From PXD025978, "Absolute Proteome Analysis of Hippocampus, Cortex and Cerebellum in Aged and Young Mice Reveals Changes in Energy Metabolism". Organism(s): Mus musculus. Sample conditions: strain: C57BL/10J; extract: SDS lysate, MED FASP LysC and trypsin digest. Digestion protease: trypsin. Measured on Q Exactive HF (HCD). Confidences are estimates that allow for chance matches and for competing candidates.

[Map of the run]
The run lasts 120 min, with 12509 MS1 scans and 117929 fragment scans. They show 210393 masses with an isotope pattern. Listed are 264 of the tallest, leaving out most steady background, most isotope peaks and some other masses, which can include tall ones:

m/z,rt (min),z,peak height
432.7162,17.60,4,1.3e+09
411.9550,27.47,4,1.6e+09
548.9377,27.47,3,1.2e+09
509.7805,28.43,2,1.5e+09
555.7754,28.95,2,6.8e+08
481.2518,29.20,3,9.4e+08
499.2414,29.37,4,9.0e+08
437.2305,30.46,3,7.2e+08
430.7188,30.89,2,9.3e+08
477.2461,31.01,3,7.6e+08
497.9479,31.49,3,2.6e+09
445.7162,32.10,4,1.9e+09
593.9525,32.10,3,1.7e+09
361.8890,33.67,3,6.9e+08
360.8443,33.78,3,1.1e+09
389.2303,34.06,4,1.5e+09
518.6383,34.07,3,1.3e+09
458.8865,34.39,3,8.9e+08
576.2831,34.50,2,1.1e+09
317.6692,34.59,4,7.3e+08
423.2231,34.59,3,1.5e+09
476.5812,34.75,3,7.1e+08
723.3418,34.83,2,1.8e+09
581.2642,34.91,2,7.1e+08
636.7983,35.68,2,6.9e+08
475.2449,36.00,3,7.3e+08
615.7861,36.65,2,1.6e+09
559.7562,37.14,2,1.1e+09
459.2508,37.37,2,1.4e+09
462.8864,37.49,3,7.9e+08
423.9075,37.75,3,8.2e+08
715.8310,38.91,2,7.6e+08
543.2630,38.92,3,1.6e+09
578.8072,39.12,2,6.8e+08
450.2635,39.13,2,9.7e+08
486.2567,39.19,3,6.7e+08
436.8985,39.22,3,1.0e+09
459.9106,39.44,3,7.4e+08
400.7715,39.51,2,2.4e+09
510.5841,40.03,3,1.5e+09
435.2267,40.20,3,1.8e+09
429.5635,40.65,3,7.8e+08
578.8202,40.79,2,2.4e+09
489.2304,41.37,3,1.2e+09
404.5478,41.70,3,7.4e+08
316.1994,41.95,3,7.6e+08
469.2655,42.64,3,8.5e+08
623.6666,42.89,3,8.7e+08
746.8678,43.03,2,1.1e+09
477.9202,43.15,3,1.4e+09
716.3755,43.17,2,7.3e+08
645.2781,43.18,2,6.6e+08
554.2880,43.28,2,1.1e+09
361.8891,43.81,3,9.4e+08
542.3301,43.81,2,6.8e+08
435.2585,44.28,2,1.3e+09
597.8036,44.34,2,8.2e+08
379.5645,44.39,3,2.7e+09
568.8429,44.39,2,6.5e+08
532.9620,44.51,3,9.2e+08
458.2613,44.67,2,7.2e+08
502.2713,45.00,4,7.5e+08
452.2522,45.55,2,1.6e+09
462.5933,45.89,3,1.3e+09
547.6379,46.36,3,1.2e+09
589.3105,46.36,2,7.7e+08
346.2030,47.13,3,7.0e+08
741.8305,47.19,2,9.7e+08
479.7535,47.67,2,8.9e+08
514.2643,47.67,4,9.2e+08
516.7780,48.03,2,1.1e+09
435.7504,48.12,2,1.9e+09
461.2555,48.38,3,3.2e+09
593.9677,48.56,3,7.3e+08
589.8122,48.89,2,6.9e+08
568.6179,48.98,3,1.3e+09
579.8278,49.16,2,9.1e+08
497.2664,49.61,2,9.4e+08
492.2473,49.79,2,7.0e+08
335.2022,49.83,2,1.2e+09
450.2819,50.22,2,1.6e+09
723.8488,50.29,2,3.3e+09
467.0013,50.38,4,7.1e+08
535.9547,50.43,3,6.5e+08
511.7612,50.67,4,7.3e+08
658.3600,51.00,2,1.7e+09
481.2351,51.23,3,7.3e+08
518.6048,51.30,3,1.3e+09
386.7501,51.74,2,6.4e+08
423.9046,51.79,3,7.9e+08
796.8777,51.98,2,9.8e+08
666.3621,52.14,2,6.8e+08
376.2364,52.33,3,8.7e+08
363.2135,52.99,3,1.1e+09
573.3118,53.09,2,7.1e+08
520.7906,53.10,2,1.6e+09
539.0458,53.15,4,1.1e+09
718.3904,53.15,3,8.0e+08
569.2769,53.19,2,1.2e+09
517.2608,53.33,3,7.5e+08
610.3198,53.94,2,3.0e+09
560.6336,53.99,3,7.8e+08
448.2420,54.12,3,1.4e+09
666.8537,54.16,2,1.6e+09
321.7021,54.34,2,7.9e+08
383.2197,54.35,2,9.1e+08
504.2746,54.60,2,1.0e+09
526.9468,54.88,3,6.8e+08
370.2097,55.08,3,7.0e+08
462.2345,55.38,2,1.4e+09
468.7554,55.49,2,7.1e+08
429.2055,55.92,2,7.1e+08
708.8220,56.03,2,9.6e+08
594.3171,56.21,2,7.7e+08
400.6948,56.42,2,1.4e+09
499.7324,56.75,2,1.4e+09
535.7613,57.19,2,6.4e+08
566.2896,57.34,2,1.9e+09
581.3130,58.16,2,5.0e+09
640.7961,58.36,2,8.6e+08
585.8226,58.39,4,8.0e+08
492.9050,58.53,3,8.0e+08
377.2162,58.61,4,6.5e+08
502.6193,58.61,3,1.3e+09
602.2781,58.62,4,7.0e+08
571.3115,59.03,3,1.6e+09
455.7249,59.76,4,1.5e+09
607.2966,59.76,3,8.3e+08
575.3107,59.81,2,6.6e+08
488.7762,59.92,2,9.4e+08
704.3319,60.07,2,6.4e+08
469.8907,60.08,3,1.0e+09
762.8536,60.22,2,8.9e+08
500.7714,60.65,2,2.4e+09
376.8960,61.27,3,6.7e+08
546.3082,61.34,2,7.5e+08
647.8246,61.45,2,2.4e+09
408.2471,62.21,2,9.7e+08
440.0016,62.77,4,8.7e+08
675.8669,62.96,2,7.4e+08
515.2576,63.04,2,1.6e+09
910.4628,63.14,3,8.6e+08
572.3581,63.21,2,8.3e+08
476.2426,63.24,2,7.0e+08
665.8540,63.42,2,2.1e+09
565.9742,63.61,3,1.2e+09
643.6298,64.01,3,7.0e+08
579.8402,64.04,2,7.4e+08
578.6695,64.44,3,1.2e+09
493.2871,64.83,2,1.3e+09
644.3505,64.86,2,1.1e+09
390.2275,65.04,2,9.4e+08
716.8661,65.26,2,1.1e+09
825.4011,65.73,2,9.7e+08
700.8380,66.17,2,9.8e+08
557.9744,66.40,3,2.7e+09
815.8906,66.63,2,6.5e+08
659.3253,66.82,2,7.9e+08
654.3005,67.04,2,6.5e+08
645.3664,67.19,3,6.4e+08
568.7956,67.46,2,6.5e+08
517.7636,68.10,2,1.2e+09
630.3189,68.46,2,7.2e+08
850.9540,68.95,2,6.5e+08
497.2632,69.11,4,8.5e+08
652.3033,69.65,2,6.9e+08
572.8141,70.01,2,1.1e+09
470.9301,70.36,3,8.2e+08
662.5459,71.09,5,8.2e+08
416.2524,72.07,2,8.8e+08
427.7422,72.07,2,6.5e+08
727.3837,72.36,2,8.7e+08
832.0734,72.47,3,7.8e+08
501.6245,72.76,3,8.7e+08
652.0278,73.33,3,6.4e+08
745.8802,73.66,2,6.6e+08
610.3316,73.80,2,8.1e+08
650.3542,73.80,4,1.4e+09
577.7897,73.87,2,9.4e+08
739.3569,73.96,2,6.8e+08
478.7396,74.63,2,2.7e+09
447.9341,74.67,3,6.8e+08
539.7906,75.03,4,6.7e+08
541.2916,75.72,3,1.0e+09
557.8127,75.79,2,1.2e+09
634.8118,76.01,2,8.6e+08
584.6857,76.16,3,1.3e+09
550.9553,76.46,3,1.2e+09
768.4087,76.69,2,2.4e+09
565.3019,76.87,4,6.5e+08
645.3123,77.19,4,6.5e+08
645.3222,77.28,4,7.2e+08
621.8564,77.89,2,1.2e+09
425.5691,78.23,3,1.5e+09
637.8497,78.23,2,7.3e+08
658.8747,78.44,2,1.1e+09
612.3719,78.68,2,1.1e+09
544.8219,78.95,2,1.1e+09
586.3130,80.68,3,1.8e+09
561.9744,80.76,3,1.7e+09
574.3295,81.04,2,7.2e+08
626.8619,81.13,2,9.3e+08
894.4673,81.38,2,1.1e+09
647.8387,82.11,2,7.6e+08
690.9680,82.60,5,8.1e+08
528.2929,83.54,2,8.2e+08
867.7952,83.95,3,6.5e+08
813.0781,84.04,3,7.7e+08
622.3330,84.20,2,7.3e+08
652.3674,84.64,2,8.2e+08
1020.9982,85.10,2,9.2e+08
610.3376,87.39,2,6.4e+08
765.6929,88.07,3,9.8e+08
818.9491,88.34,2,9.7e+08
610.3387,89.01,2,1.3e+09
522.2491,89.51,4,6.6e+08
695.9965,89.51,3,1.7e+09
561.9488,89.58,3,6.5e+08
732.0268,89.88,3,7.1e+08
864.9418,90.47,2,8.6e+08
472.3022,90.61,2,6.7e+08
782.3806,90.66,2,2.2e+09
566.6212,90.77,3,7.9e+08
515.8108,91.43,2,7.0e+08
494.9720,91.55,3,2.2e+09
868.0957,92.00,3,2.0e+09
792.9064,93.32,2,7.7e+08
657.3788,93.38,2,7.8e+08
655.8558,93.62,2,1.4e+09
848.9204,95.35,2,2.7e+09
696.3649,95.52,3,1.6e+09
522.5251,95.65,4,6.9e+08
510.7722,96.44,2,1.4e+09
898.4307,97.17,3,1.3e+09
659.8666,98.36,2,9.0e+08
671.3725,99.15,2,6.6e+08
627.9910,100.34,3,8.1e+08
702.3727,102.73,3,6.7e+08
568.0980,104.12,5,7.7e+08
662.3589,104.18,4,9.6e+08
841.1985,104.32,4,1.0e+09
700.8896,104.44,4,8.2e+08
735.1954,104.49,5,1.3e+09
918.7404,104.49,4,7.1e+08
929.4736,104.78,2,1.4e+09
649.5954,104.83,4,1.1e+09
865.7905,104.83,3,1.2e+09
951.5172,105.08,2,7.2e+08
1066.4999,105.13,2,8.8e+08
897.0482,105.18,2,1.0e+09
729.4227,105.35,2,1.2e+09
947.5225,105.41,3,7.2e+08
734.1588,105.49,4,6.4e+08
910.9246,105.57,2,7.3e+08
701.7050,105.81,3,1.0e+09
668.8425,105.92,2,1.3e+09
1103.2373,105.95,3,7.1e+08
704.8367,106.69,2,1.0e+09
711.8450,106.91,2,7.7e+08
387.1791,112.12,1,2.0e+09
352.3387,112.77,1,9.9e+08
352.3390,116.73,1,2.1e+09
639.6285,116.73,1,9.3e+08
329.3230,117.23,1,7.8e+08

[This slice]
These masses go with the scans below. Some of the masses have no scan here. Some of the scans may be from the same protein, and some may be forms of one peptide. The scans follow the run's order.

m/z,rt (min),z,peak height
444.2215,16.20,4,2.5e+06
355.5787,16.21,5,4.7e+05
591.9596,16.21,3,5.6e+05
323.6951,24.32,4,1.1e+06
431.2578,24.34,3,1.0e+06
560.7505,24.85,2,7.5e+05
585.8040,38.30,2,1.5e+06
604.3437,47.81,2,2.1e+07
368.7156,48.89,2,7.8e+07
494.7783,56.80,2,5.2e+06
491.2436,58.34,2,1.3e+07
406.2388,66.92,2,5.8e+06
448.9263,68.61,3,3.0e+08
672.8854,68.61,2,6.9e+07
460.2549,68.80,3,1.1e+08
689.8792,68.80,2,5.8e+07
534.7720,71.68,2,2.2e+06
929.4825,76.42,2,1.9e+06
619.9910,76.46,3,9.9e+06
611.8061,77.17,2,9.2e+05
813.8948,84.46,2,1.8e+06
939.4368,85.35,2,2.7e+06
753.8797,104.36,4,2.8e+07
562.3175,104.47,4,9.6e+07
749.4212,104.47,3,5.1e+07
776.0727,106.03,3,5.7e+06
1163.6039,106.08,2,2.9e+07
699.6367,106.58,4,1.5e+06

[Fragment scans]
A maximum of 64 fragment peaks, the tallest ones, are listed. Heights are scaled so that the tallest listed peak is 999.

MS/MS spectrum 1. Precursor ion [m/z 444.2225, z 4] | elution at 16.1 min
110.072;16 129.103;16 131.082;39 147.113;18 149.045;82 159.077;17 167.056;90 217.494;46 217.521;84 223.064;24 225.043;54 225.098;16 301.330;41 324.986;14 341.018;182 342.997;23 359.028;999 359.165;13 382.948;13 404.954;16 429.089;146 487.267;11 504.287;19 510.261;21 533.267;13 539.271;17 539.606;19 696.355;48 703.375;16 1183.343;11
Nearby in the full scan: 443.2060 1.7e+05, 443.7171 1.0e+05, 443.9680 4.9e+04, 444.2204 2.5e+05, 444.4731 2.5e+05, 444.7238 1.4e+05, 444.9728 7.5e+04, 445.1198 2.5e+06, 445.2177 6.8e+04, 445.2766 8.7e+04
What each peak is:
- 147.11: y1 +K
- 504.29: y4 +NRS
- 539.27: y9++
- 696.36: y12++ +ASR
- 510.26: y13+++ +H
- 382.95: y13++++
- 159.08: b2 +SA
- 129.10: y1-H2O
- 487.27: y4-NH3
- 131.08: a2
- 110.07: imm H
Candidate sequences:
1) SASHASREMEALNRSK (fairly high)
From: Monocarboxylate transporter 2 (Slc16a7, O70451)

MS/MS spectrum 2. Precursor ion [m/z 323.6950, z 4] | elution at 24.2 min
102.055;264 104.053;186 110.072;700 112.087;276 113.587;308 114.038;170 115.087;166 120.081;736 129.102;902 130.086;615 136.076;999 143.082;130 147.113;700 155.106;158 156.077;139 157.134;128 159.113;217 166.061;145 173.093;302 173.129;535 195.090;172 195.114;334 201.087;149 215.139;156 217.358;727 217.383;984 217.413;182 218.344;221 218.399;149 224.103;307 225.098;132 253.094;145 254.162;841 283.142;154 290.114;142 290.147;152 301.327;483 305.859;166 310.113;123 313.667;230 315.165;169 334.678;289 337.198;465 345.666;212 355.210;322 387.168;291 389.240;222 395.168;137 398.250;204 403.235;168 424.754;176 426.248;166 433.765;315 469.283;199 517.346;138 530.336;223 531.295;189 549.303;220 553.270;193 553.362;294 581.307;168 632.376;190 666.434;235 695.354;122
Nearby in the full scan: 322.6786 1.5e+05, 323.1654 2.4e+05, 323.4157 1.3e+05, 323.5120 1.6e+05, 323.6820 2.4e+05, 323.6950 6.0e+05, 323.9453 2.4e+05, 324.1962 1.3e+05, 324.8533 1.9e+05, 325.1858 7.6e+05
What each peak is:
- 147.11: y1 +K
- 553.36: y4 +LRH
- 666.43: y5 +L
- 398.25: y6++ +E
- 433.77: y7++ +A
- 469.28: y8++ +A
- 254.16: b2 +RP
- 355.21: b3 +T
- 426.25: b4 +A
- 313.67: b6++ +AE
- 129.10: y1-H2O
- 130.09: y1-NH3
- 389.24: y6-H2O++
- 424.75: y7-H2O++
- 337.20: b3-H2O
- 102.06: imm E
- 110.07: imm H
- 112.09: imm R-NH3
Candidate sequences:
1) RPTAAELLRHK (high)
From: Serine/threonine-protein kinase OSR1 (Oxsr1, Q6P9R2)

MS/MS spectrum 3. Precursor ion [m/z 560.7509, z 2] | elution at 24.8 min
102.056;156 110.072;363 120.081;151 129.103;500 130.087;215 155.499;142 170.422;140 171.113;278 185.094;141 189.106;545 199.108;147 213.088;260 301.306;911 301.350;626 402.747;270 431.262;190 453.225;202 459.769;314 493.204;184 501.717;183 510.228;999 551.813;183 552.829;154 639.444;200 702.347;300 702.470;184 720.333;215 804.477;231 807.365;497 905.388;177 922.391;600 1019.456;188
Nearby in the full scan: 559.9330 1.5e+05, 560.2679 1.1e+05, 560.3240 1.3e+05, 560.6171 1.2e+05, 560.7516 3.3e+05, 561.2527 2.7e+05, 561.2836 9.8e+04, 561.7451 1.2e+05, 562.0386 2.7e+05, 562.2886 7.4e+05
What each peak is:
- 493.20: y4
- 720.33: y6 +NL
- 807.37: y7 +S
- 922.39: y8 +D
- 1019.46: y9 +P
- 510.23: y9++
- 199.11: b2 +TP
- 129.10: y1-H2O
- 130.09: y1-NH3
- 501.72: y9-NH3++
- 171.11: a2
Candidate sequences:
1) TPDSNLDQCK (high)
From: High affinity cationic amino acid transporter 1 (Slc7a1, Q09143)

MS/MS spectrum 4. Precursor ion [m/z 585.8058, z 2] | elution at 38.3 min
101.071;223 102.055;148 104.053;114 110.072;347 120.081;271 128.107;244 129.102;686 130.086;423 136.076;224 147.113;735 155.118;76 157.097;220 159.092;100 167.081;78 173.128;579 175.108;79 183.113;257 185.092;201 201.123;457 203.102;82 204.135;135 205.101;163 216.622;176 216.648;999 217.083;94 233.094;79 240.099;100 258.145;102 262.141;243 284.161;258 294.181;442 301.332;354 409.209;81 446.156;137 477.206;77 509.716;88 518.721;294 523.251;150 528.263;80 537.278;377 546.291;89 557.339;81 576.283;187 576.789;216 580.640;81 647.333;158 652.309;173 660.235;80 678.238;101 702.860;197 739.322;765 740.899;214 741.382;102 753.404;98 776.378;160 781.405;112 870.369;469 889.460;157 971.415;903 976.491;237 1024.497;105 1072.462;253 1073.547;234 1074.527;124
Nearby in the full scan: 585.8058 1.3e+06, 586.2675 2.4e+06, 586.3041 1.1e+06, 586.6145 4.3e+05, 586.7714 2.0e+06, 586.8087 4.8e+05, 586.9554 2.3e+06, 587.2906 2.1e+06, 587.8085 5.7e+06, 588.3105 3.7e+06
What each peak is:
- 147.11: y1 +K
- 262.14: y2 +D
- 546.29: y5 +GVQ
- 647.33: y6 +T
- 776.38: y7 +E
- 889.46: y8 +L
- 976.49: y9 +S
- 1073.55: y10 +P
- 537.28: y10++
- 781.41: b8
- 1024.50: b10 +QD
- 129.10: y1-H2O
- 130.09: y1-NH3
- 528.26: y10-H2O++
- 576.79: parent-H2O++
- 258.15: internal-TGV
- 101.07: imm Q
- 102.06: imm E
Candidate sequences:
1) PPSLETGVQDK (high)
From: Serine/threonine-protein kinase OSR1 (Oxsr1, Q6P9R2)

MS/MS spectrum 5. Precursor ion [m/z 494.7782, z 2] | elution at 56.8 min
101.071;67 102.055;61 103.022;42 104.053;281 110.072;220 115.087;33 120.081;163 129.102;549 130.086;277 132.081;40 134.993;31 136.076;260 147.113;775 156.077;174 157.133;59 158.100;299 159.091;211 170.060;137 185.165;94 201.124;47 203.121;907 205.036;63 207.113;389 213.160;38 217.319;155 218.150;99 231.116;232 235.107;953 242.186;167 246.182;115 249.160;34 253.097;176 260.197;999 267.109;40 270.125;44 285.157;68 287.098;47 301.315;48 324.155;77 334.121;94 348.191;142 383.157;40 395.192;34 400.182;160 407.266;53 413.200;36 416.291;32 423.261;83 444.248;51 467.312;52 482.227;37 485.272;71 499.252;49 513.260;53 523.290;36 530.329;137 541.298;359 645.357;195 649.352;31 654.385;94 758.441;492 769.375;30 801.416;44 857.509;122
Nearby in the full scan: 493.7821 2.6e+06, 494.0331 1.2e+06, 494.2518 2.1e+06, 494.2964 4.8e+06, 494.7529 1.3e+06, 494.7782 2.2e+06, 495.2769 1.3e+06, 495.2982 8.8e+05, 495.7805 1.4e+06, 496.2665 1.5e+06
What each peak is:
- 147.11: y1 +K
- 246.18: y2 +V
- 416.29: y4 +GI
- 530.33: y5 +N
- 645.36: y6 +D
- 758.44: y7 +I
- 857.51: y8 +V
- 231.12: b2 +MV
- 129.10: y1-H2O
- 130.09: y1-NH3
- 203.12: a2
- 285.16: internal-NGI
- 287.10: internal-DNG
- 400.18: internal-IDNG
- 104.05: imm M
Candidate sequences:
1) MVIDNGIVK (high)
From: Peroxiredoxin-5, mitochondrial (Prdx5, P99029)

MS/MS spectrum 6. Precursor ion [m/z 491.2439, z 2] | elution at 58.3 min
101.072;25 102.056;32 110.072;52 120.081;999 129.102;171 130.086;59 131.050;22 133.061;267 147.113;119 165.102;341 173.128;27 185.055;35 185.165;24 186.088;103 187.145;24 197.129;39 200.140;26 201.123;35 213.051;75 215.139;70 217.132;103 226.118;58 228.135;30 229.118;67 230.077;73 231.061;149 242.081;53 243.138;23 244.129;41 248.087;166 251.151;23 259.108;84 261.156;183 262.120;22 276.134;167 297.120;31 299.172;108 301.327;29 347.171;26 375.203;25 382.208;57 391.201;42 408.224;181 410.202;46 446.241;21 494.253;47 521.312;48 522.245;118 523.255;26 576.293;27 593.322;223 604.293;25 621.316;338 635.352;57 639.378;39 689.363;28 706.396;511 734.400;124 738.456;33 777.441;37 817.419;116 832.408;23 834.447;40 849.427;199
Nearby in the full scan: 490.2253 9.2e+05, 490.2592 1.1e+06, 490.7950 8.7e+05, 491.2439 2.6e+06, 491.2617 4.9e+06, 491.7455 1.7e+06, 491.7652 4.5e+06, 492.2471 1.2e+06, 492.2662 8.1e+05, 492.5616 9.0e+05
What each peak is:
- 133.06: y1 +N
- 248.09: y2 +D
- 522.25: b4
- 621.32: b5 +V
- 734.40: b6 +I
- 849.43: b7 +D
- 230.08: y2-H2O
- 231.06: y2-NH3
- 604.29: b5-NH3
- 832.41: b7-NH3
- 494.25: a4
- 593.32: a5
- 120.08: imm F
Candidate sequences:
1) RFSMVIDN (high)
From: Peroxiredoxin-5, mitochondrial (Prdx5, P99029)

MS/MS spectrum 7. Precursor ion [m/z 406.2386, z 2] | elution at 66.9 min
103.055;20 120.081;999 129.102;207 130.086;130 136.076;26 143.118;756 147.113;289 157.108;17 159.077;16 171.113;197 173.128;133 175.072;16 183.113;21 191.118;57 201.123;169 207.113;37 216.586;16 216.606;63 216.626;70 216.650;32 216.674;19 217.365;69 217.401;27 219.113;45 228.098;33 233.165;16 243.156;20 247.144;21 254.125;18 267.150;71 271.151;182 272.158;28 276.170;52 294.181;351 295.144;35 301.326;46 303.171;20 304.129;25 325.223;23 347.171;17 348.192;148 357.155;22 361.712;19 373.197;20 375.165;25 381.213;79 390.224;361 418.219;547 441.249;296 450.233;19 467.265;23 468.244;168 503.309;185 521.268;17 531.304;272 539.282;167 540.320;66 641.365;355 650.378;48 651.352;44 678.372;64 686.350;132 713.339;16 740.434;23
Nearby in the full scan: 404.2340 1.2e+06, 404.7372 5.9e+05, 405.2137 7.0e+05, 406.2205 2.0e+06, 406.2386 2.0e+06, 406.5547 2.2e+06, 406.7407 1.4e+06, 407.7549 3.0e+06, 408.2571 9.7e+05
What each peak is:
- 147.11: y1 +K
- 294.18: y2 +F
- 441.25: y3 +F
- 540.32: y4 +V
- 641.37: y5 +T
- 740.43: y6 +V
- 171.11: b2 +AV
- 272.16: b3 +T
- 129.10: y1-H2O
- 130.09: y1-NH3
- 276.17: y2-H2O
- 361.71: y6-H2O++
- 143.12: a2
- 173.13: internal-VT-CO
- 183.11: internal-VT-H2O
- 201.12: internal-VT
- 247.14: internal-VF
- 267.15: internal-FF-CO
- 295.14: internal-FF
- 348.19: internal-TVF
- 120.08: imm F
Candidate sequences:
1) AVTVFFK (high)
From: Monocarboxylate transporter 2 (Slc16a7, O70451)
Further peaks fit a co-eluting peptide: RNFLFASSFK, charge 3, m/z 406.22; its peaks: b2 271.15, y3 381.21, b3 418.22, y4 468.24, b4 531.30, y5 539.28, b5 678.37, y6 686.35

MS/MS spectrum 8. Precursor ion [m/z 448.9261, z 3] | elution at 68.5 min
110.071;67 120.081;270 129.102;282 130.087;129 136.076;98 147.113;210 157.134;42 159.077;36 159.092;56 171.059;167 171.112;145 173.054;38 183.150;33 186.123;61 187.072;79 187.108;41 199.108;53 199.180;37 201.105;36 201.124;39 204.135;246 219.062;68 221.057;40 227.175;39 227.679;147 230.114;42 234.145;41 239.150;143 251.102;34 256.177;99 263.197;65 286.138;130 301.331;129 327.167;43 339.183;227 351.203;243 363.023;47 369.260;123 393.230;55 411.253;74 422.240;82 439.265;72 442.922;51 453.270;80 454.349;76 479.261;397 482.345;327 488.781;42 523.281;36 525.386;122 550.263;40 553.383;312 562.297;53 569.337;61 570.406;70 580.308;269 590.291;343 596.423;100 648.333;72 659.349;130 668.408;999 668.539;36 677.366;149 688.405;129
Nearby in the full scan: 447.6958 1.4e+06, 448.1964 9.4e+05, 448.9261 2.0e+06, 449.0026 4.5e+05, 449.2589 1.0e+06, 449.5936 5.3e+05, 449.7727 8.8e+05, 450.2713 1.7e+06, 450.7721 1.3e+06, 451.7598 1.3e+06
What each peak is:
- 147.11: y1 +K
- 204.14: y2 +G
- 351.20: y3 +F
- 422.24: y4 +A
- 479.26: y5 +G
- 580.31: y6 +T
- 677.37: y7 +P
- 339.18: y7++
- 256.18: b2 +VR
- 369.26: b3 +L
- 482.35: b4 +L
- 553.38: b5 +A
- 668.41: b6 +D
- 129.10: y1-H2O
- 130.09: y1-NH3
- 186.12: y2-H2O
- 187.11: y2-NH3
- 562.30: y6-H2O
- 659.35: y7-H2O
- 239.15: b2-NH3
- 120.08: b2-NH3++
- 488.78: b10-H2O++
- 454.35: a4
- 525.39: a5
- 442.92: parent-H2O+++
- 159.08: internal-TG
- 171.11: internal-PT-CO
- 187.07: internal-AD
- 199.11: internal-PT
- 199.18: internal-LL-CO
- 227.18: internal-LL
- 230.11: internal-TGA
- 327.17: internal-PTGA
Candidate sequences:
1) VRLLADPTGAFGK (high)
From: Peroxiredoxin-5, mitochondrial (Prdx5, P99029)

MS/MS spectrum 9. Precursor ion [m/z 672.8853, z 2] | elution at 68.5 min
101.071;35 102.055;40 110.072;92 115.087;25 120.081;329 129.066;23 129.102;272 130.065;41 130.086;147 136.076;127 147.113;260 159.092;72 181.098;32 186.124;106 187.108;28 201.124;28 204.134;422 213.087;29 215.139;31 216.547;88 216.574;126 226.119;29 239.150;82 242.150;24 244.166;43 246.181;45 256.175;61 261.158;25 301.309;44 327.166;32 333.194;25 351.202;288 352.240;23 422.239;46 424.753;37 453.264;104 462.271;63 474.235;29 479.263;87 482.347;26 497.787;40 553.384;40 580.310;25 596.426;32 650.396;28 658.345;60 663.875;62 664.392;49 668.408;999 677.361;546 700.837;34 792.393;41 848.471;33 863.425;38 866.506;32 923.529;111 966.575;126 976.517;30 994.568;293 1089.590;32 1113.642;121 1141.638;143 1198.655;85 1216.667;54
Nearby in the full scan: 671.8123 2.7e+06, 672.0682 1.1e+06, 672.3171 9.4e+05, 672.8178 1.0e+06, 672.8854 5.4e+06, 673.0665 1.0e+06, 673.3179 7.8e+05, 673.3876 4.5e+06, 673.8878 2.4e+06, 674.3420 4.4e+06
The same neutral mass as scan 8, at another charge and at about the same time. The peaks in common include scan 8's b6, y1, y2, y3, y4, y5, y6 and y7.
What each peak is:
- 147.11: y1 +K
- 204.13: y2 +G
- 351.20: y3 +F
- 422.24: y4 +A
- 479.26: y5 +G
- 580.31: y6 +T
- 677.36: y7 +P
- 792.39: y8 +D
- 863.43: y9 +A
- 976.52: y10 +L
- 1089.59: y11 +L
- 256.18: b2 +VR
- 482.35: b4 +LL
- 553.38: b5 +A
- 668.41: b6 +D
- 866.51: b8 +PT
- 923.53: b9 +G
- 462.27: b9++
- 994.57: b10 +A
- 497.79: b10++
- 1141.64: b11 +F
- 1198.66: b12 +G
- 129.10: y1-H2O
- 130.09: y1-NH3
- 186.12: y2-H2O
- 187.11: y2-NH3
- 333.19: y3-H2O
- 239.15: b2-NH3
- 650.40: b6-H2O
- 424.75: b8-H2O++
- 453.26: b9-H2O++
- 966.58: a10
- 1113.64: a11
- 663.88: parent-H2O++
- 101.07: internal-GA-CO
- 129.07: internal-GA
- 213.09: internal-DP
- 327.17: internal-PTGA
- 474.24: internal-PTGAF
- 120.08: imm F
Candidate sequences:
1) VRLLADPTGAFGK (high)
From: Peroxiredoxin-5, mitochondrial (Prdx5, P99029)

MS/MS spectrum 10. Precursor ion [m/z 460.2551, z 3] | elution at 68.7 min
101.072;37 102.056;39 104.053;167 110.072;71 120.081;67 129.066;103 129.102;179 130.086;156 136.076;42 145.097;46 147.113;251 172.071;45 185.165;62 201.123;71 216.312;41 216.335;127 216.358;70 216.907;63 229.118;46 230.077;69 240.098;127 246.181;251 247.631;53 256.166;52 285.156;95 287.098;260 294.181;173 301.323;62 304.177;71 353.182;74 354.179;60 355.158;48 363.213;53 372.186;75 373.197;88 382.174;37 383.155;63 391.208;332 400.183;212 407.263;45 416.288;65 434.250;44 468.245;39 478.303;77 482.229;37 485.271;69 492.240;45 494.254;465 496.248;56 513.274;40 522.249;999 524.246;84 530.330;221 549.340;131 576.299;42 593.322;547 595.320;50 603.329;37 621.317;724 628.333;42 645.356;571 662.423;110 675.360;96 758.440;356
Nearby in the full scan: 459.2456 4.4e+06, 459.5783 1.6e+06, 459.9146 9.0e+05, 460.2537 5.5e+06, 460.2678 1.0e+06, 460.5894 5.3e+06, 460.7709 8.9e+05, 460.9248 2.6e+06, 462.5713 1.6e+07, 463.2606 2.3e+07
Against scan 5, this peptide measures about 390.20 Da heavier. Shared peaks include scan 5's y1, y2, y4, y5, y6 and y7. Shifted by that mass: that scan's b2 to 621.32 (b5 here).
What each peak is:
- 147.11: y1 +K
- 246.18: y2 +V
- 416.29: y4 +GI
- 530.33: y5 +N
- 645.36: y6 +D
- 758.44: y7 +I
- 304.18: b2 +RF
- 391.21: b3 +S
- 522.25: b4 +M
- 621.32: b5 +V
- 129.10: y1-H2O
- 130.09: y1-NH3
- 628.33: y6-NH3
- 373.20: b3-H2O
- 363.21: a3
- 494.25: a4
- 593.32: a5
- 172.07: internal-NG
- 201.12: internal-ID-CO
- 229.12: internal-ID
- 230.08: internal-DN
- 285.16: internal-NGI
- 287.10: internal-DNG
- 400.18: internal-IDNG
- 104.05: imm M
- 120.08: imm F
Candidate sequences:
1) RFSMVIDNGIVK (high)
From: Peroxiredoxin-5, mitochondrial (Prdx5, P99029)

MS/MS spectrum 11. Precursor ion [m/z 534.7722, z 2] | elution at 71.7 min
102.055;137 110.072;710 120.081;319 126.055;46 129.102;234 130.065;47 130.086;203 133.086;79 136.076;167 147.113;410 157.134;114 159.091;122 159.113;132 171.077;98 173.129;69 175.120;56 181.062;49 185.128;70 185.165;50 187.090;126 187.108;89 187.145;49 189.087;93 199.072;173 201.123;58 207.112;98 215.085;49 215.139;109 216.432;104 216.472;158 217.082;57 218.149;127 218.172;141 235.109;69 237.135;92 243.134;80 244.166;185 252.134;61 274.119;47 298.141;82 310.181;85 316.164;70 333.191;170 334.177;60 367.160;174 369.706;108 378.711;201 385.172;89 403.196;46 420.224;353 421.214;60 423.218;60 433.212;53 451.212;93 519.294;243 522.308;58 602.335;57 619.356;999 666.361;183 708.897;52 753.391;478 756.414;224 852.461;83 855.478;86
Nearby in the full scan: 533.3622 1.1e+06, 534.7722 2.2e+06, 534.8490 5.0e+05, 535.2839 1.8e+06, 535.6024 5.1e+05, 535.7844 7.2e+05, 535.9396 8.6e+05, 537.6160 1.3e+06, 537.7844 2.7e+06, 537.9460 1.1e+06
What each peak is:
- 147.11: y1 +K
- 333.19: y2 +W
- 420.22: y3 +S
- 519.29: y4 +V
- 666.36: y5 +F
- 753.39: y6 +S
- 852.46: y7 +V
- 217.08: b2 +ES
- 129.10: y1-H2O
- 130.09: y1-NH3
- 316.16: y2-NH3
- 403.20: y3-NH3
- 199.07: b2-H2O
- 298.14: b3-H2O
- 385.17: b4-H2O
- 102.06: a1
- 189.09: a2
- 334.18: internal-VSF
- 120.08: imm F
- 159.09: imm W
Candidate sequences:
1) ESVSFVSWK (high)
From: Isoform 3 of Interleukin-1 receptor accessory protein (Il1rap, Q61730-3) (or a close relative)

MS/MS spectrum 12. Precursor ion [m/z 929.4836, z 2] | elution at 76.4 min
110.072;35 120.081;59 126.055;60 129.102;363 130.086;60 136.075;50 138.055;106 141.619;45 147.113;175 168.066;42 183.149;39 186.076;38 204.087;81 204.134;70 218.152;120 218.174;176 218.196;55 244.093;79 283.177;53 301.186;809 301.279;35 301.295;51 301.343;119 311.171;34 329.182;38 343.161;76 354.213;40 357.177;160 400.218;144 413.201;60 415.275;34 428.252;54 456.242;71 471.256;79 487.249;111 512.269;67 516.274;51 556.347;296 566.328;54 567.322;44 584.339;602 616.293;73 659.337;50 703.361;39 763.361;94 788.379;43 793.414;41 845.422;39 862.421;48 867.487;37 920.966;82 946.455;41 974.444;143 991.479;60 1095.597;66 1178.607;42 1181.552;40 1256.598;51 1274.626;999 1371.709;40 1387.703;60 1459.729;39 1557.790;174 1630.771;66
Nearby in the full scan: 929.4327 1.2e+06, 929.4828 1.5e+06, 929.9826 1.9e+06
What each peak is:
- 147.11: y1 +K
- 204.13: y2 +G
- 301.19: y3 +P
- 487.25: y5 +GE
- 616.29: y6 +E
- 763.36: y7 +F
- 862.42: y8 +V
- 991.48: y9 +E
- 1274.63: y12 +PSV
- 1387.70: y13 +I
- 1630.77: y16 +GDA
- 400.22: b4
- 471.26: b5 +A
- 584.34: b6 +I
- 867.49: b9 +PSV
- 1095.60: b11 +EV
- 1371.71: b13 +FE
- 1557.79: b15 +GE
- 129.10: y1-H2O
- 130.09: y1-NH3
- 283.18: y3-H2O
- 413.20: y4-NH3
- 974.44: y9-NH3
- 1256.60: y12-H2O
- 566.33: b6-H2O
- 556.35: a6
- 920.97: parent-NH3++
- 244.09: internal-GDA
- 343.16: internal-VGDA
- 357.18: internal-GDAI
- 512.27: internal-PSVEV
- 659.34: internal-PSVEVF
- 120.08: imm F
Candidate sequences:
1) KVGDAIPSVEVFEGEPGK (high)
From: Peroxiredoxin-5, mitochondrial (Prdx5, P99029)

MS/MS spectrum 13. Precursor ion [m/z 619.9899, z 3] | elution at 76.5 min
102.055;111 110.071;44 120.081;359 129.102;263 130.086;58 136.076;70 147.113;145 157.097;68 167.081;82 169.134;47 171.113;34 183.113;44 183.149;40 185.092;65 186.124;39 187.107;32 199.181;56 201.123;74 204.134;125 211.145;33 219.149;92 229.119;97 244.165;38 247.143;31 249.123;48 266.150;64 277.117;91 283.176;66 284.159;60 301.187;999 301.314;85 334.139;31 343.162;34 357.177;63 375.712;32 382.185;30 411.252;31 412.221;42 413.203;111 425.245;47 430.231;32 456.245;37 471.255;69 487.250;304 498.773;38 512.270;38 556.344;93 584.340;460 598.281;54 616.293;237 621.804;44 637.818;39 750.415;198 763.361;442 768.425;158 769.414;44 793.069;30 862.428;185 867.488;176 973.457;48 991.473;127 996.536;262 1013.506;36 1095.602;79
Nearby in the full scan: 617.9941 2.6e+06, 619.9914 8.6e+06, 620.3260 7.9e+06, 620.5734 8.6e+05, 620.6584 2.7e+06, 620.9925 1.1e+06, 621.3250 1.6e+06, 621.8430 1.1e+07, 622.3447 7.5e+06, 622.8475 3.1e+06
Same neutral mass as scan 12, in a different charge state and at about the same time. The peaks in common include that scan's y1, y2, y3, y5, y6, y7, y8 and y9.
What each peak is:
- 147.11: y1 +K
- 204.13: y2 +G
- 301.19: y3 +P
- 430.23: y4 +E
- 487.25: y5 +G
- 616.29: y6 +E
- 763.36: y7 +F
- 382.19: y7++
- 862.43: y8 +V
- 991.47: y9 +E
- 637.82: y12++ +PSV
- 471.26: b5
- 584.34: b6 +I
- 768.43: b8 +PS
- 867.49: b9 +V
- 996.54: b10 +E
- 498.77: b10++
- 1095.60: b11 +V
- 129.10: y1-H2O
- 130.09: y1-NH3
- 186.12: y2-H2O
- 187.11: y2-NH3
- 283.18: y3-H2O
- 284.16: y3-NH3
- 412.22: y4-H2O
- 413.20: y4-NH3
- 598.28: y6-H2O
- 973.46: y9-H2O
- 211.15: b2-NH3
- 750.42: b8-H2O
- 375.71: b8-H2O++
- 425.25: b9-H2O++
- 556.34: a6
- 157.10: internal-VG
- 167.08: internal-PS-H2O
- 185.09: internal-PS
- 201.12: internal-VE-CO
- 219.15: internal-VF-CO
- 229.12: internal-VE
- 247.14: internal-VF
- 249.12: internal-FE-CO
- 277.12: internal-FE
- 334.14: internal-FEG
- 343.16: internal-VGDA
- 357.18: internal-GDAI
- 512.27: internal-PSVEV
- 102.06: imm E
- 120.08: imm F
Candidate sequences:
1) KVGDAIPSVEVFEGEPGK (high)
From: Peroxiredoxin-5, mitochondrial (Prdx5, P99029)

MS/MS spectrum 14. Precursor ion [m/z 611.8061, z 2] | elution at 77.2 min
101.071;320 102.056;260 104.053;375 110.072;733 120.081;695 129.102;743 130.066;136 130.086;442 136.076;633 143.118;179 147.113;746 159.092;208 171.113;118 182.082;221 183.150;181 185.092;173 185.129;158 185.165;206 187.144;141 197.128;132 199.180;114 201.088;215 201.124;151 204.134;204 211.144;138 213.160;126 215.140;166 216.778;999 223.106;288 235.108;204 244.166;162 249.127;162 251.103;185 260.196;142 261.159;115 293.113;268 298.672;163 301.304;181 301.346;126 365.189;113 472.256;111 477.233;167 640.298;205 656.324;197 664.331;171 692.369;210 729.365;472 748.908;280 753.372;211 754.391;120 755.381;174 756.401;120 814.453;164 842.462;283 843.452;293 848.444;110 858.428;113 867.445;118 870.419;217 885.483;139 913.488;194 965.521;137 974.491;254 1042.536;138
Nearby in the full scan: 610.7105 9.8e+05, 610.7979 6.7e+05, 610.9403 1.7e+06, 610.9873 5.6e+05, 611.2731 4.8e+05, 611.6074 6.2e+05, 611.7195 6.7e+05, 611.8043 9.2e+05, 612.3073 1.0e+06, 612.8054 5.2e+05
What each peak is: -
Candidate sequences: unknown

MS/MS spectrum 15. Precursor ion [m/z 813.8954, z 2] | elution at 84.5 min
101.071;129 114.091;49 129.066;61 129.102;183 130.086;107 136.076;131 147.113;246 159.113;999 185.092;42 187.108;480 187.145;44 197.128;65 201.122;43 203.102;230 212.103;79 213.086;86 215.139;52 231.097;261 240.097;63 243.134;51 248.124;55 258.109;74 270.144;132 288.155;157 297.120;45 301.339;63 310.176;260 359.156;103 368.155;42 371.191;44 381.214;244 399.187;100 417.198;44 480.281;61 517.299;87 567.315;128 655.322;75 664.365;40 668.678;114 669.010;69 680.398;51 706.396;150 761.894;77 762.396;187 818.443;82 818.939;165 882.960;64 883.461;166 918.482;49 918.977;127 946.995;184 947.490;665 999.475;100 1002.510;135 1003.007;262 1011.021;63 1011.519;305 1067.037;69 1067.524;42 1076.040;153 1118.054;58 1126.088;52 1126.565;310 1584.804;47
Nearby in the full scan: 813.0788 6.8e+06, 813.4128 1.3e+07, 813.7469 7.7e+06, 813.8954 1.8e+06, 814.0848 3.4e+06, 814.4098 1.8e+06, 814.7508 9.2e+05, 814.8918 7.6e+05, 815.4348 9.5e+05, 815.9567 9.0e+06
What each peak is:
- 147.11: y1 +K
- 517.30: y5
- 664.37: y6 +F
- 999.48: y9 +DGY
- 655.32: y12++ +PNV
- 215.14: b2 +IT
- 129.10: y1-H2O
- 130.09: y1-NH3
- 197.13: b2-H2O
- 187.15: a2
- 136.08: imm Y
Candidate sequences:
1) ITCPNVDGYFPSSVK (fairly high)
From: Isoform 3 of Interleukin-1 receptor accessory protein (Il1rap, Q61730-3) (or a close relative)

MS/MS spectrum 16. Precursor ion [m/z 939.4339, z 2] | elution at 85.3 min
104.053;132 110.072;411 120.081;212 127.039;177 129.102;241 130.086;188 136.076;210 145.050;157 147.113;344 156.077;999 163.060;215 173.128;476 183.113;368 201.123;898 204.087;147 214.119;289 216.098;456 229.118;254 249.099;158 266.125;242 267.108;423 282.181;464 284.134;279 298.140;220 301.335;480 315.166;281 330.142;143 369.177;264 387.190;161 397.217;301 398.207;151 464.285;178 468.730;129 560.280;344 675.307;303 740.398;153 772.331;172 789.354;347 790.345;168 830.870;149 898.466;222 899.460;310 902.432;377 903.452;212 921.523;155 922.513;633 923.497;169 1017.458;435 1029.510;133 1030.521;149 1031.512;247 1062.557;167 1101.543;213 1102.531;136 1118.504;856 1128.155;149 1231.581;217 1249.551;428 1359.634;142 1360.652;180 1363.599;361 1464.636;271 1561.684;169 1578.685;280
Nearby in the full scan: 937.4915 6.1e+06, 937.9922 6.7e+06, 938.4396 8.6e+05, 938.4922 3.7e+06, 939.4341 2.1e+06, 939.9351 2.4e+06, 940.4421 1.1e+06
What each peak is: -
Candidate sequences: no reliable match

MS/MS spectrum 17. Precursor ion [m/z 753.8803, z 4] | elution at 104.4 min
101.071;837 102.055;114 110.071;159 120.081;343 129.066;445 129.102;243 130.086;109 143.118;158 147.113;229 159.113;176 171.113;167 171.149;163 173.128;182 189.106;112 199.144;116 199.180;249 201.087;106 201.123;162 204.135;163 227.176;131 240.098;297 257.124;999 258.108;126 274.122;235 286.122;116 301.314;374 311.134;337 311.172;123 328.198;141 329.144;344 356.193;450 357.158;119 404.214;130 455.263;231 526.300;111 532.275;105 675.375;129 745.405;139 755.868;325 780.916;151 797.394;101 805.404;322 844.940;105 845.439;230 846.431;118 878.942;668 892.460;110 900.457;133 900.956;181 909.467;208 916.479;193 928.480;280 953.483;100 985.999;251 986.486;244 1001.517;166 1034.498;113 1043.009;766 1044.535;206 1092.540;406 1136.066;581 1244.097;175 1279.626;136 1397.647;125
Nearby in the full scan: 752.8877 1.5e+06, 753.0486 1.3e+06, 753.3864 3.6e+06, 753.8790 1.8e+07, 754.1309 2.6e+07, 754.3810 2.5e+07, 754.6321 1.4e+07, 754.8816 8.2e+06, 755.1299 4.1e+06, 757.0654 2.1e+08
What each peak is:
- 147.11: y1 +K
- 204.14: y2 +G
- 404.21: y4 +AE
- 532.28: y5 +Q
- 953.48: y9
- 1397.65: y12 +EEW
- 755.87: y13++ +I
- 805.40: y14++ +V
- 878.94: y15++ +F
- 986.00: y17++ +DV
- 1043.01: y18++ +N
- 1092.54: y19++ +V
- 1136.07: y20++ +S
- 1244.10: y22++ +CL
- 1279.63: y23++ +A
- 129.07: b2 +GA
- 257.12: b3 +Q
- 356.19: b4 +V
- 455.26: b5 +V
- 526.30: b6 +A
- 928.48: b10
- 129.10: y1-H2O
- 130.09: y1-NH3
- 1034.50: y18-NH3++
- 240.10: b3-NH3
- 101.07: a2
- 328.20: a4
- 143.12: internal-VA-CO
- 171.11: internal-VA
- 171.15: internal-VV-CO
- 173.13: internal-LS-CO
- 199.14: internal-VV
- 201.09: internal-AE
- 201.12: internal-LS
- 258.11: internal-AEG
- 274.12: internal-VAC
- 329.14: internal-VND
- 102.06: imm E
- 110.07: imm H
- 120.08: imm F
Candidate sequences:
1) GAQVVACLSVNDVFVIEEWGRAHQAEGK (high)
From: Peroxiredoxin-5, mitochondrial (Prdx5, P99029)

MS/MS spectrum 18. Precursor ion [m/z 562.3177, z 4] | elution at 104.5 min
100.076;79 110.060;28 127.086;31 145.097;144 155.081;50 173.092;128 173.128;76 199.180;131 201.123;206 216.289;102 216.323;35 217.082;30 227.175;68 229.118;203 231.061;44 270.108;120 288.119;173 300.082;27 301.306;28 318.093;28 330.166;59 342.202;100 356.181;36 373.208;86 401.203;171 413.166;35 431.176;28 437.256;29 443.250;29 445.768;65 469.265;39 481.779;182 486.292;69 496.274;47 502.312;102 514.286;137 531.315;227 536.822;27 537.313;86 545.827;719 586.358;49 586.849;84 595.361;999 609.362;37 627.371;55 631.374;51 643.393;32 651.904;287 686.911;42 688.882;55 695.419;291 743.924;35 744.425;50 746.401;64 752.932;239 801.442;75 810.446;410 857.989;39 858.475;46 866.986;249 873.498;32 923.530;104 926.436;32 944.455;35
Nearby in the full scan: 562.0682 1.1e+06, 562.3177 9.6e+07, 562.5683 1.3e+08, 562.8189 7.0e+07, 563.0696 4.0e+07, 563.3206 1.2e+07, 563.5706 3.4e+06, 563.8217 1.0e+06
What each peak is:
- 445.77: y7++
- 502.31: y8++ +L
- 545.83: y9++ +S
- 595.36: y10++ +V
- 651.90: y11++ +L
- 695.42: y12++ +S
- 752.93: y13++ +D
- 810.45: y14++ +D
- 866.99: y15++ +L
- 923.53: y16++ +L
- 173.09: b2 +AT
- 288.12: b3 +D
- 401.20: b4 +L
- 514.29: b5 +L
- 627.37: b6 +L
- 944.46: b9 +DDS
- 873.50: y7-NH3
- 437.26: y7-NH3++
- 536.82: y9-H2O++
- 537.31: y9-NH3++
- 586.36: y10-H2O++
- 586.85: y10-NH3++
- 643.39: y11-NH3++
- 686.91: y12-NH3++
- 743.92: y13-H2O++
- 744.43: y13-NH3++
- 801.44: y14-H2O++
- 857.99: y15-H2O++
- 858.48: y15-NH3++
- 155.08: b2-H2O
- 270.11: b3-H2O
- 496.27: b5-H2O
- 609.36: b6-H2O
- 145.10: a2
- 373.21: a4
- 486.29: a5
- 173.13: internal-SL-CO
- 199.18: internal-LL-CO
- 201.12: internal-SL
- 217.08: internal-TD
- 227.18: internal-LL
- 229.12: internal-DL
- 231.06: internal-DD
- 300.08: internal-DDS-H2O
- 318.09: internal-DDS
- 330.17: internal-TDL
- 342.20: internal-DLL
- 431.18: internal-LDDS
- 443.25: internal-TDLL
Candidate sequences:
1) ATDLLLDDSLVSLFGNRRLK (high)
From: Peroxiredoxin-5, mitochondrial (Prdx5, P99029)

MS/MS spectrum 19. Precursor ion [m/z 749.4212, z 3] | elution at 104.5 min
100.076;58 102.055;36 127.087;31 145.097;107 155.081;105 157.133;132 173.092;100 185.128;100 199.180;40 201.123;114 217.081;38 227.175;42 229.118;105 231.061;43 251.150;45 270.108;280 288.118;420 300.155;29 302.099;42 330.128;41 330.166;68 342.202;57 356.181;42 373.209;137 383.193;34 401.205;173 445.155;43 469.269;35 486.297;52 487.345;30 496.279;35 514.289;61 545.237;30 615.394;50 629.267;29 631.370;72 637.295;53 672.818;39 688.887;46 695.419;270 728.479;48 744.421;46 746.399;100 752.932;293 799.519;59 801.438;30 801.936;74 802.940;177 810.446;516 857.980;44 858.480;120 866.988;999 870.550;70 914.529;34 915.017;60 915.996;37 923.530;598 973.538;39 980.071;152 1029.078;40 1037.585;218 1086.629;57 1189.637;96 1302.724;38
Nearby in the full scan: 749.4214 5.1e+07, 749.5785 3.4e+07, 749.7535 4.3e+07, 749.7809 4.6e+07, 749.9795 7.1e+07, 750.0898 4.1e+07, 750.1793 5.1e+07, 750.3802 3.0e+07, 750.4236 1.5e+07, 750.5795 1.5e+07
The same neutral mass as scan 18, at another charge and at about the same time. Shared peaks include that scan's b3, b4, b5, y12++, y13++, y14++, y15++ and y16++.
What each peak is:
- 695.42: y12++
- 752.93: y13++ +D
- 810.45: y14++ +D
- 866.99: y15++ +L
- 923.53: y16++ +L
- 980.07: y17++ +L
- 1037.59: y18++ +D
- 173.09: b2 +AT
- 288.12: b3 +D
- 401.21: b4 +L
- 514.29: b5 +L
- 744.42: y13-NH3++
- 801.44: y14-H2O++
- 801.94: y14-NH3++
- 857.98: y15-H2O++
- 858.48: y15-NH3++
- 914.53: y16-H2O++
- 915.02: y16-NH3++
- 1029.08: y18-NH3++
- 155.08: b2-H2O
- 270.11: b3-H2O
- 383.19: b4-H2O
- 496.28: b5-H2O
- 145.10: a2
- 373.21: a4
- 199.18: internal-LL-CO
- 201.12: internal-SL
- 217.08: internal-TD
- 227.18: internal-LL
- 229.12: internal-DL
- 231.06: internal-DD
- 330.17: internal-TDL
- 342.20: internal-DLL
Candidate sequences:
1) ATDLLLDDSLVSLFGNRRLK (fairly high)
From: Peroxiredoxin-5, mitochondrial (Prdx5, P99029)
Further peaks fit a co-eluting peptide: LADDVDLEQVANETHGHVGADLAALCSEAALQAIRK, charge 5, m/z 749.58; its peaks: b2 185.13, b3 300.16, y5 615.39, y6 728.48, y7 799.52, y8 870.55, y10 1086.63, y11 1189.64, y12 1302.72

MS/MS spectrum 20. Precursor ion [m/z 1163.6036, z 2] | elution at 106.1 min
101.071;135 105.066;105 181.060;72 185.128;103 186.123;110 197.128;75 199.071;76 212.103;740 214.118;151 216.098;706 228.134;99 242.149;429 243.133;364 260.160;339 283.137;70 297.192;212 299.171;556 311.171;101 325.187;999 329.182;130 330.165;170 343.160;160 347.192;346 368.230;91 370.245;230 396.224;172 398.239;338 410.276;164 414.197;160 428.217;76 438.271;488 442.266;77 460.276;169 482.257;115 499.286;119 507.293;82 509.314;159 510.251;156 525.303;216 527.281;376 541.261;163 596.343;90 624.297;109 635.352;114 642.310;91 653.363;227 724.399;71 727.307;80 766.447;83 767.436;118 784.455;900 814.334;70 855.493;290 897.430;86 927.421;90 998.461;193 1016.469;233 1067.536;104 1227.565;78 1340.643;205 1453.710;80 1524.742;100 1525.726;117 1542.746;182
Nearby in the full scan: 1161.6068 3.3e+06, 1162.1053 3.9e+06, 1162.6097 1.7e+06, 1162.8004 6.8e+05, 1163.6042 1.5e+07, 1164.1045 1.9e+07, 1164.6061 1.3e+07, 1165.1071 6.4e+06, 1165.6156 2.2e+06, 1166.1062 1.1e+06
What each peak is:
- 260.16: y2 +QL
- 347.19: y3 +S
- 460.28: y4 +L
- 784.46: y7 +PNI
- 855.49: y8 +A
- 185.13: b2 +AL
- 299.17: b3 +N
- 398.24: b4 +V
- 527.28: b5 +E
- 897.43: b9
- 1067.54: b11 +GL
- 1542.75: b16
- 242.15: y2-H2O
- 243.13: y2-NH3
- 329.18: y3-H2O
- 330.17: y3-NH3
- 442.27: y4-H2O
- 766.45: y7-H2O
- 767.44: y7-NH3
- 510.25: b5-NH3
- 1453.71: b15-H2O
- 1524.74: b16-H2O
- 1525.73: b16-NH3
- 370.25: a4
- 499.29: a5
- 216.10: internal-GTG
- 283.14: internal-APN
- 325.19: internal-PNI
- 343.16: internal-NVE
- 396.22: internal-LAPN
- 438.27: internal-PNIL
- 525.30: internal-PNILS
- 541.26: internal-PDGTGL
- 653.36: internal-PNILSQ
- 101.07: imm Q
Candidate sequences:
1) ALNVEPDGTGLTCSLAPNILSQL (high)
From: Peroxiredoxin-5, mitochondrial (Prdx5, P99029)

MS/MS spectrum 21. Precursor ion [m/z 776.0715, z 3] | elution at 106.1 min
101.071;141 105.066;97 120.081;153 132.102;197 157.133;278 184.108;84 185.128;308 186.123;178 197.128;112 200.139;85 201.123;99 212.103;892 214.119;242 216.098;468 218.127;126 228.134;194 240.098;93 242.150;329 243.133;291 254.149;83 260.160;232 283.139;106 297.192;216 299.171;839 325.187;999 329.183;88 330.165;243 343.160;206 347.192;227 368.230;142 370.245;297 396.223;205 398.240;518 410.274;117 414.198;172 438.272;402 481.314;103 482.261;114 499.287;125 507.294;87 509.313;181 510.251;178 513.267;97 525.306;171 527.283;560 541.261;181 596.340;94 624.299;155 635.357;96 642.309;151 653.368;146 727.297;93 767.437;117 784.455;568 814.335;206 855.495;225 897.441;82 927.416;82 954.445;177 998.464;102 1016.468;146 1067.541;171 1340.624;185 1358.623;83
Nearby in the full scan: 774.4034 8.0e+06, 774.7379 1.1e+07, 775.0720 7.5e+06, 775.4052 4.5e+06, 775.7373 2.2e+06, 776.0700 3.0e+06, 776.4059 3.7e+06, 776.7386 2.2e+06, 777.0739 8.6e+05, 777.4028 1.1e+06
Same neutral mass as scan 20, at another charge and at about the same time. Shared peaks include that scan's b3, b4, b5, b11, y2, y3, y7 and y8.
What each peak is:
- 132.10: y1 +L
- 260.16: y2 +Q
- 347.19: y3 +S
- 784.46: y7
- 855.50: y8 +A
- 185.13: b2 +AL
- 299.17: b3 +N
- 398.24: b4 +V
- 527.28: b5 +E
- 954.45: b10
- 1067.54: b11 +L
- 1358.62: b14 +TCS
- 242.15: y2-H2O
- 243.13: y2-NH3
- 329.18: y3-H2O
- 330.17: y3-NH3
- 767.44: y7-NH3
- 510.25: b5-NH3
- 1340.62: b14-H2O
- 157.13: a2
- 370.25: a4
- 499.29: a5
- 216.10: internal-GTG
- 283.14: internal-APN
- 325.19: internal-PNI
- 343.16: internal-NVE
- 396.22: internal-LAPN
- 438.27: internal-PNIL
- 525.31: internal-PNILS
- 541.26: internal-PDGTGL
- 101.07: imm Q
Candidate sequences:
1) ALNVEPDGTGLTCSLAPNILSQL (high)
From: Peroxiredoxin-5, mitochondrial (Prdx5, P99029)

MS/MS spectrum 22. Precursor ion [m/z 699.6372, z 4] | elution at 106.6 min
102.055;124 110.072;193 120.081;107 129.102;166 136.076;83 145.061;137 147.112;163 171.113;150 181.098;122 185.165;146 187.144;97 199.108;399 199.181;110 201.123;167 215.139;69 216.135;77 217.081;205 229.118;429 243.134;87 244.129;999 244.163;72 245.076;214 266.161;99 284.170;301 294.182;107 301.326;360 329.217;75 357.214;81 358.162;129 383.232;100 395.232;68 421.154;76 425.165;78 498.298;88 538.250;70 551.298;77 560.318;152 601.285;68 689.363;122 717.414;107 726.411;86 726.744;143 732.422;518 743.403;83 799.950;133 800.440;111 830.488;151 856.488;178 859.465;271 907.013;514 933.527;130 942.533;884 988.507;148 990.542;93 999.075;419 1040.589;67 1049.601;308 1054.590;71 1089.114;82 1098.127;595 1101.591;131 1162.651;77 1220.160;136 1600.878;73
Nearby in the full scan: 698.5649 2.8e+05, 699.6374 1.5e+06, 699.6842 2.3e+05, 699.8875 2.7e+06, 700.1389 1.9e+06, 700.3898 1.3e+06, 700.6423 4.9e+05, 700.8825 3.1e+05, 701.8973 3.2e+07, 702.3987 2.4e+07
What each peak is:
- 147.11: y1 +K
- 284.17: y2 +H
- 560.32: y4 +YL
- 689.36: y5 +E
- 859.47: y7 +GL
- 988.51: y8 +E
- 1101.59: y9 +L
- 551.30: y9++
- 743.40: y12++ +REV
- 799.95: y13++ +L
- 856.49: y14++ +I
- 907.01: y15++ +T
- 942.53: y16++ +A
- 999.08: y17++ +I
- 1049.60: y18++ +T
- 1098.13: y19++ +P
- 732.42: y19+++
- 1162.65: y20++ +E
- 1220.16: y21++ +D
- 145.06: b2 +SG
- 244.13: b3 +V
- 357.21: b4 +L
- 601.29: b6 +DE
- 129.10: y1-H2O
- 266.16: y2-H2O
- 933.53: y16-H2O++
- 1040.59: y18-H2O++
- 1089.11: y19-H2O++
- 216.14: a3
- 329.22: a4
- 171.11: internal-GL
- 181.10: internal-PT-H2O
- 187.14: internal-TI-CO
- 199.11: internal-PT
- 201.12: internal-LD-CO
- 215.14: internal-TI
- 217.08: internal-DE-CO
- 229.12: internal-LD
- 243.13: internal-LE
- 245.08: internal-DE
- 358.16: internal-LDE
- 383.23: internal-PTIA
- 102.06: imm E
- 110.07: imm H
- 136.08: imm Y
Candidate sequences:
1) SGVLDEPTIATILREVLEGLEYLHK (high)
From: Serine/threonine-protein kinase OSR1 (Oxsr1, Q6P9R2)

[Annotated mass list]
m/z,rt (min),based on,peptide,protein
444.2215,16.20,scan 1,SASHASREMEALNRSK,Slc16a7
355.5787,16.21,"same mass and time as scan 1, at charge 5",SASHASREMEALNRSK,Slc16a7
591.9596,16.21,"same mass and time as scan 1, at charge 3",SASHASREMEALNRSK,Slc16a7
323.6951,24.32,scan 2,RPTAAELLRHK,Oxsr1
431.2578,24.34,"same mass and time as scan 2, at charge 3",RPTAAELLRHK,Oxsr1
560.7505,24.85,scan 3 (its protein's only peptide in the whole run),TPDSNLDQCK,Slc7a1 (rests on one peptide)
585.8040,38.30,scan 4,PPSLETGVQDK,Oxsr1
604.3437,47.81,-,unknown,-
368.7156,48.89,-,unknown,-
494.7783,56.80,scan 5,MVIDNGIVK,Prdx5
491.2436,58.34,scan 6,RFSMVIDN,Prdx5
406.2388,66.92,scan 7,AVTVFFK,Slc16a7
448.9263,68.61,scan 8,VRLLADPTGAFGK,Prdx5
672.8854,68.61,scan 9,VRLLADPTGAFGK,Prdx5
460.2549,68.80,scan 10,RFSMVIDNGIVK,Prdx5
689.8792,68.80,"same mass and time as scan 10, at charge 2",RFSMVIDNGIVK,Prdx5
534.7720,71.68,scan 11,ESVSFVSWK,Il1rap (or a close relative)
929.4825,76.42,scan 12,KVGDAIPSVEVFEGEPGK,Prdx5
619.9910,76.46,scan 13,KVGDAIPSVEVFEGEPGK,Prdx5
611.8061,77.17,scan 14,unknown,-
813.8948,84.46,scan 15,ITCPNVDGYFPSSVK,Il1rap (or a close relative)
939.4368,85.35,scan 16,unknown,-
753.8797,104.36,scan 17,GAQVVACLSVNDVFVIEEWGRAHQAEGK,Prdx5
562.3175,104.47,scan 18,ATDLLLDDSLVSLFGNRRLK,Prdx5
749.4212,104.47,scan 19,ATDLLLDDSLVSLFGNRRLK,Prdx5
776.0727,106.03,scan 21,ALNVEPDGTGLTCSLAPNILSQL,Prdx5
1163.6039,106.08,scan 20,ALNVEPDGTGLTCSLAPNILSQL,Prdx5
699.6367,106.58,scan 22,SGVLDEPTIATILREVLEGLEYLHK,Oxsr1

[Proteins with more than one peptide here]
- Scans 1 and 7: 2 peptides of Monocarboxylate transporter 2 (Slc16a7, O70451). These scans cover residues 40-46 and 445-460 of its 484 residues.
- Scans 2, 4 and 22: 3 peptides of Serine/threonine-protein kinase OSR1 (Oxsr1, Q6P9R2). These scans cover residues 115-139, 244-254 and 279-289 of its 527 residues.
- Scans 5, 6, 8, 9, 10, 12, 13, 17, 18, 19, 20 and 21: 8 peptides of Peroxiredoxin-5, mitochondrial (Prdx5, P99029). These scans cover residues 53-70 and 115-210 of its 210 residues.
- Scans 11 and 15: 2 peptides of Isoform 3 of Interleukin-1 receptor accessory protein (Il1rap, Q61730-3). These scans cover residues 158-172 and 517-525 of its 685 residues. Each could also come from a close relative.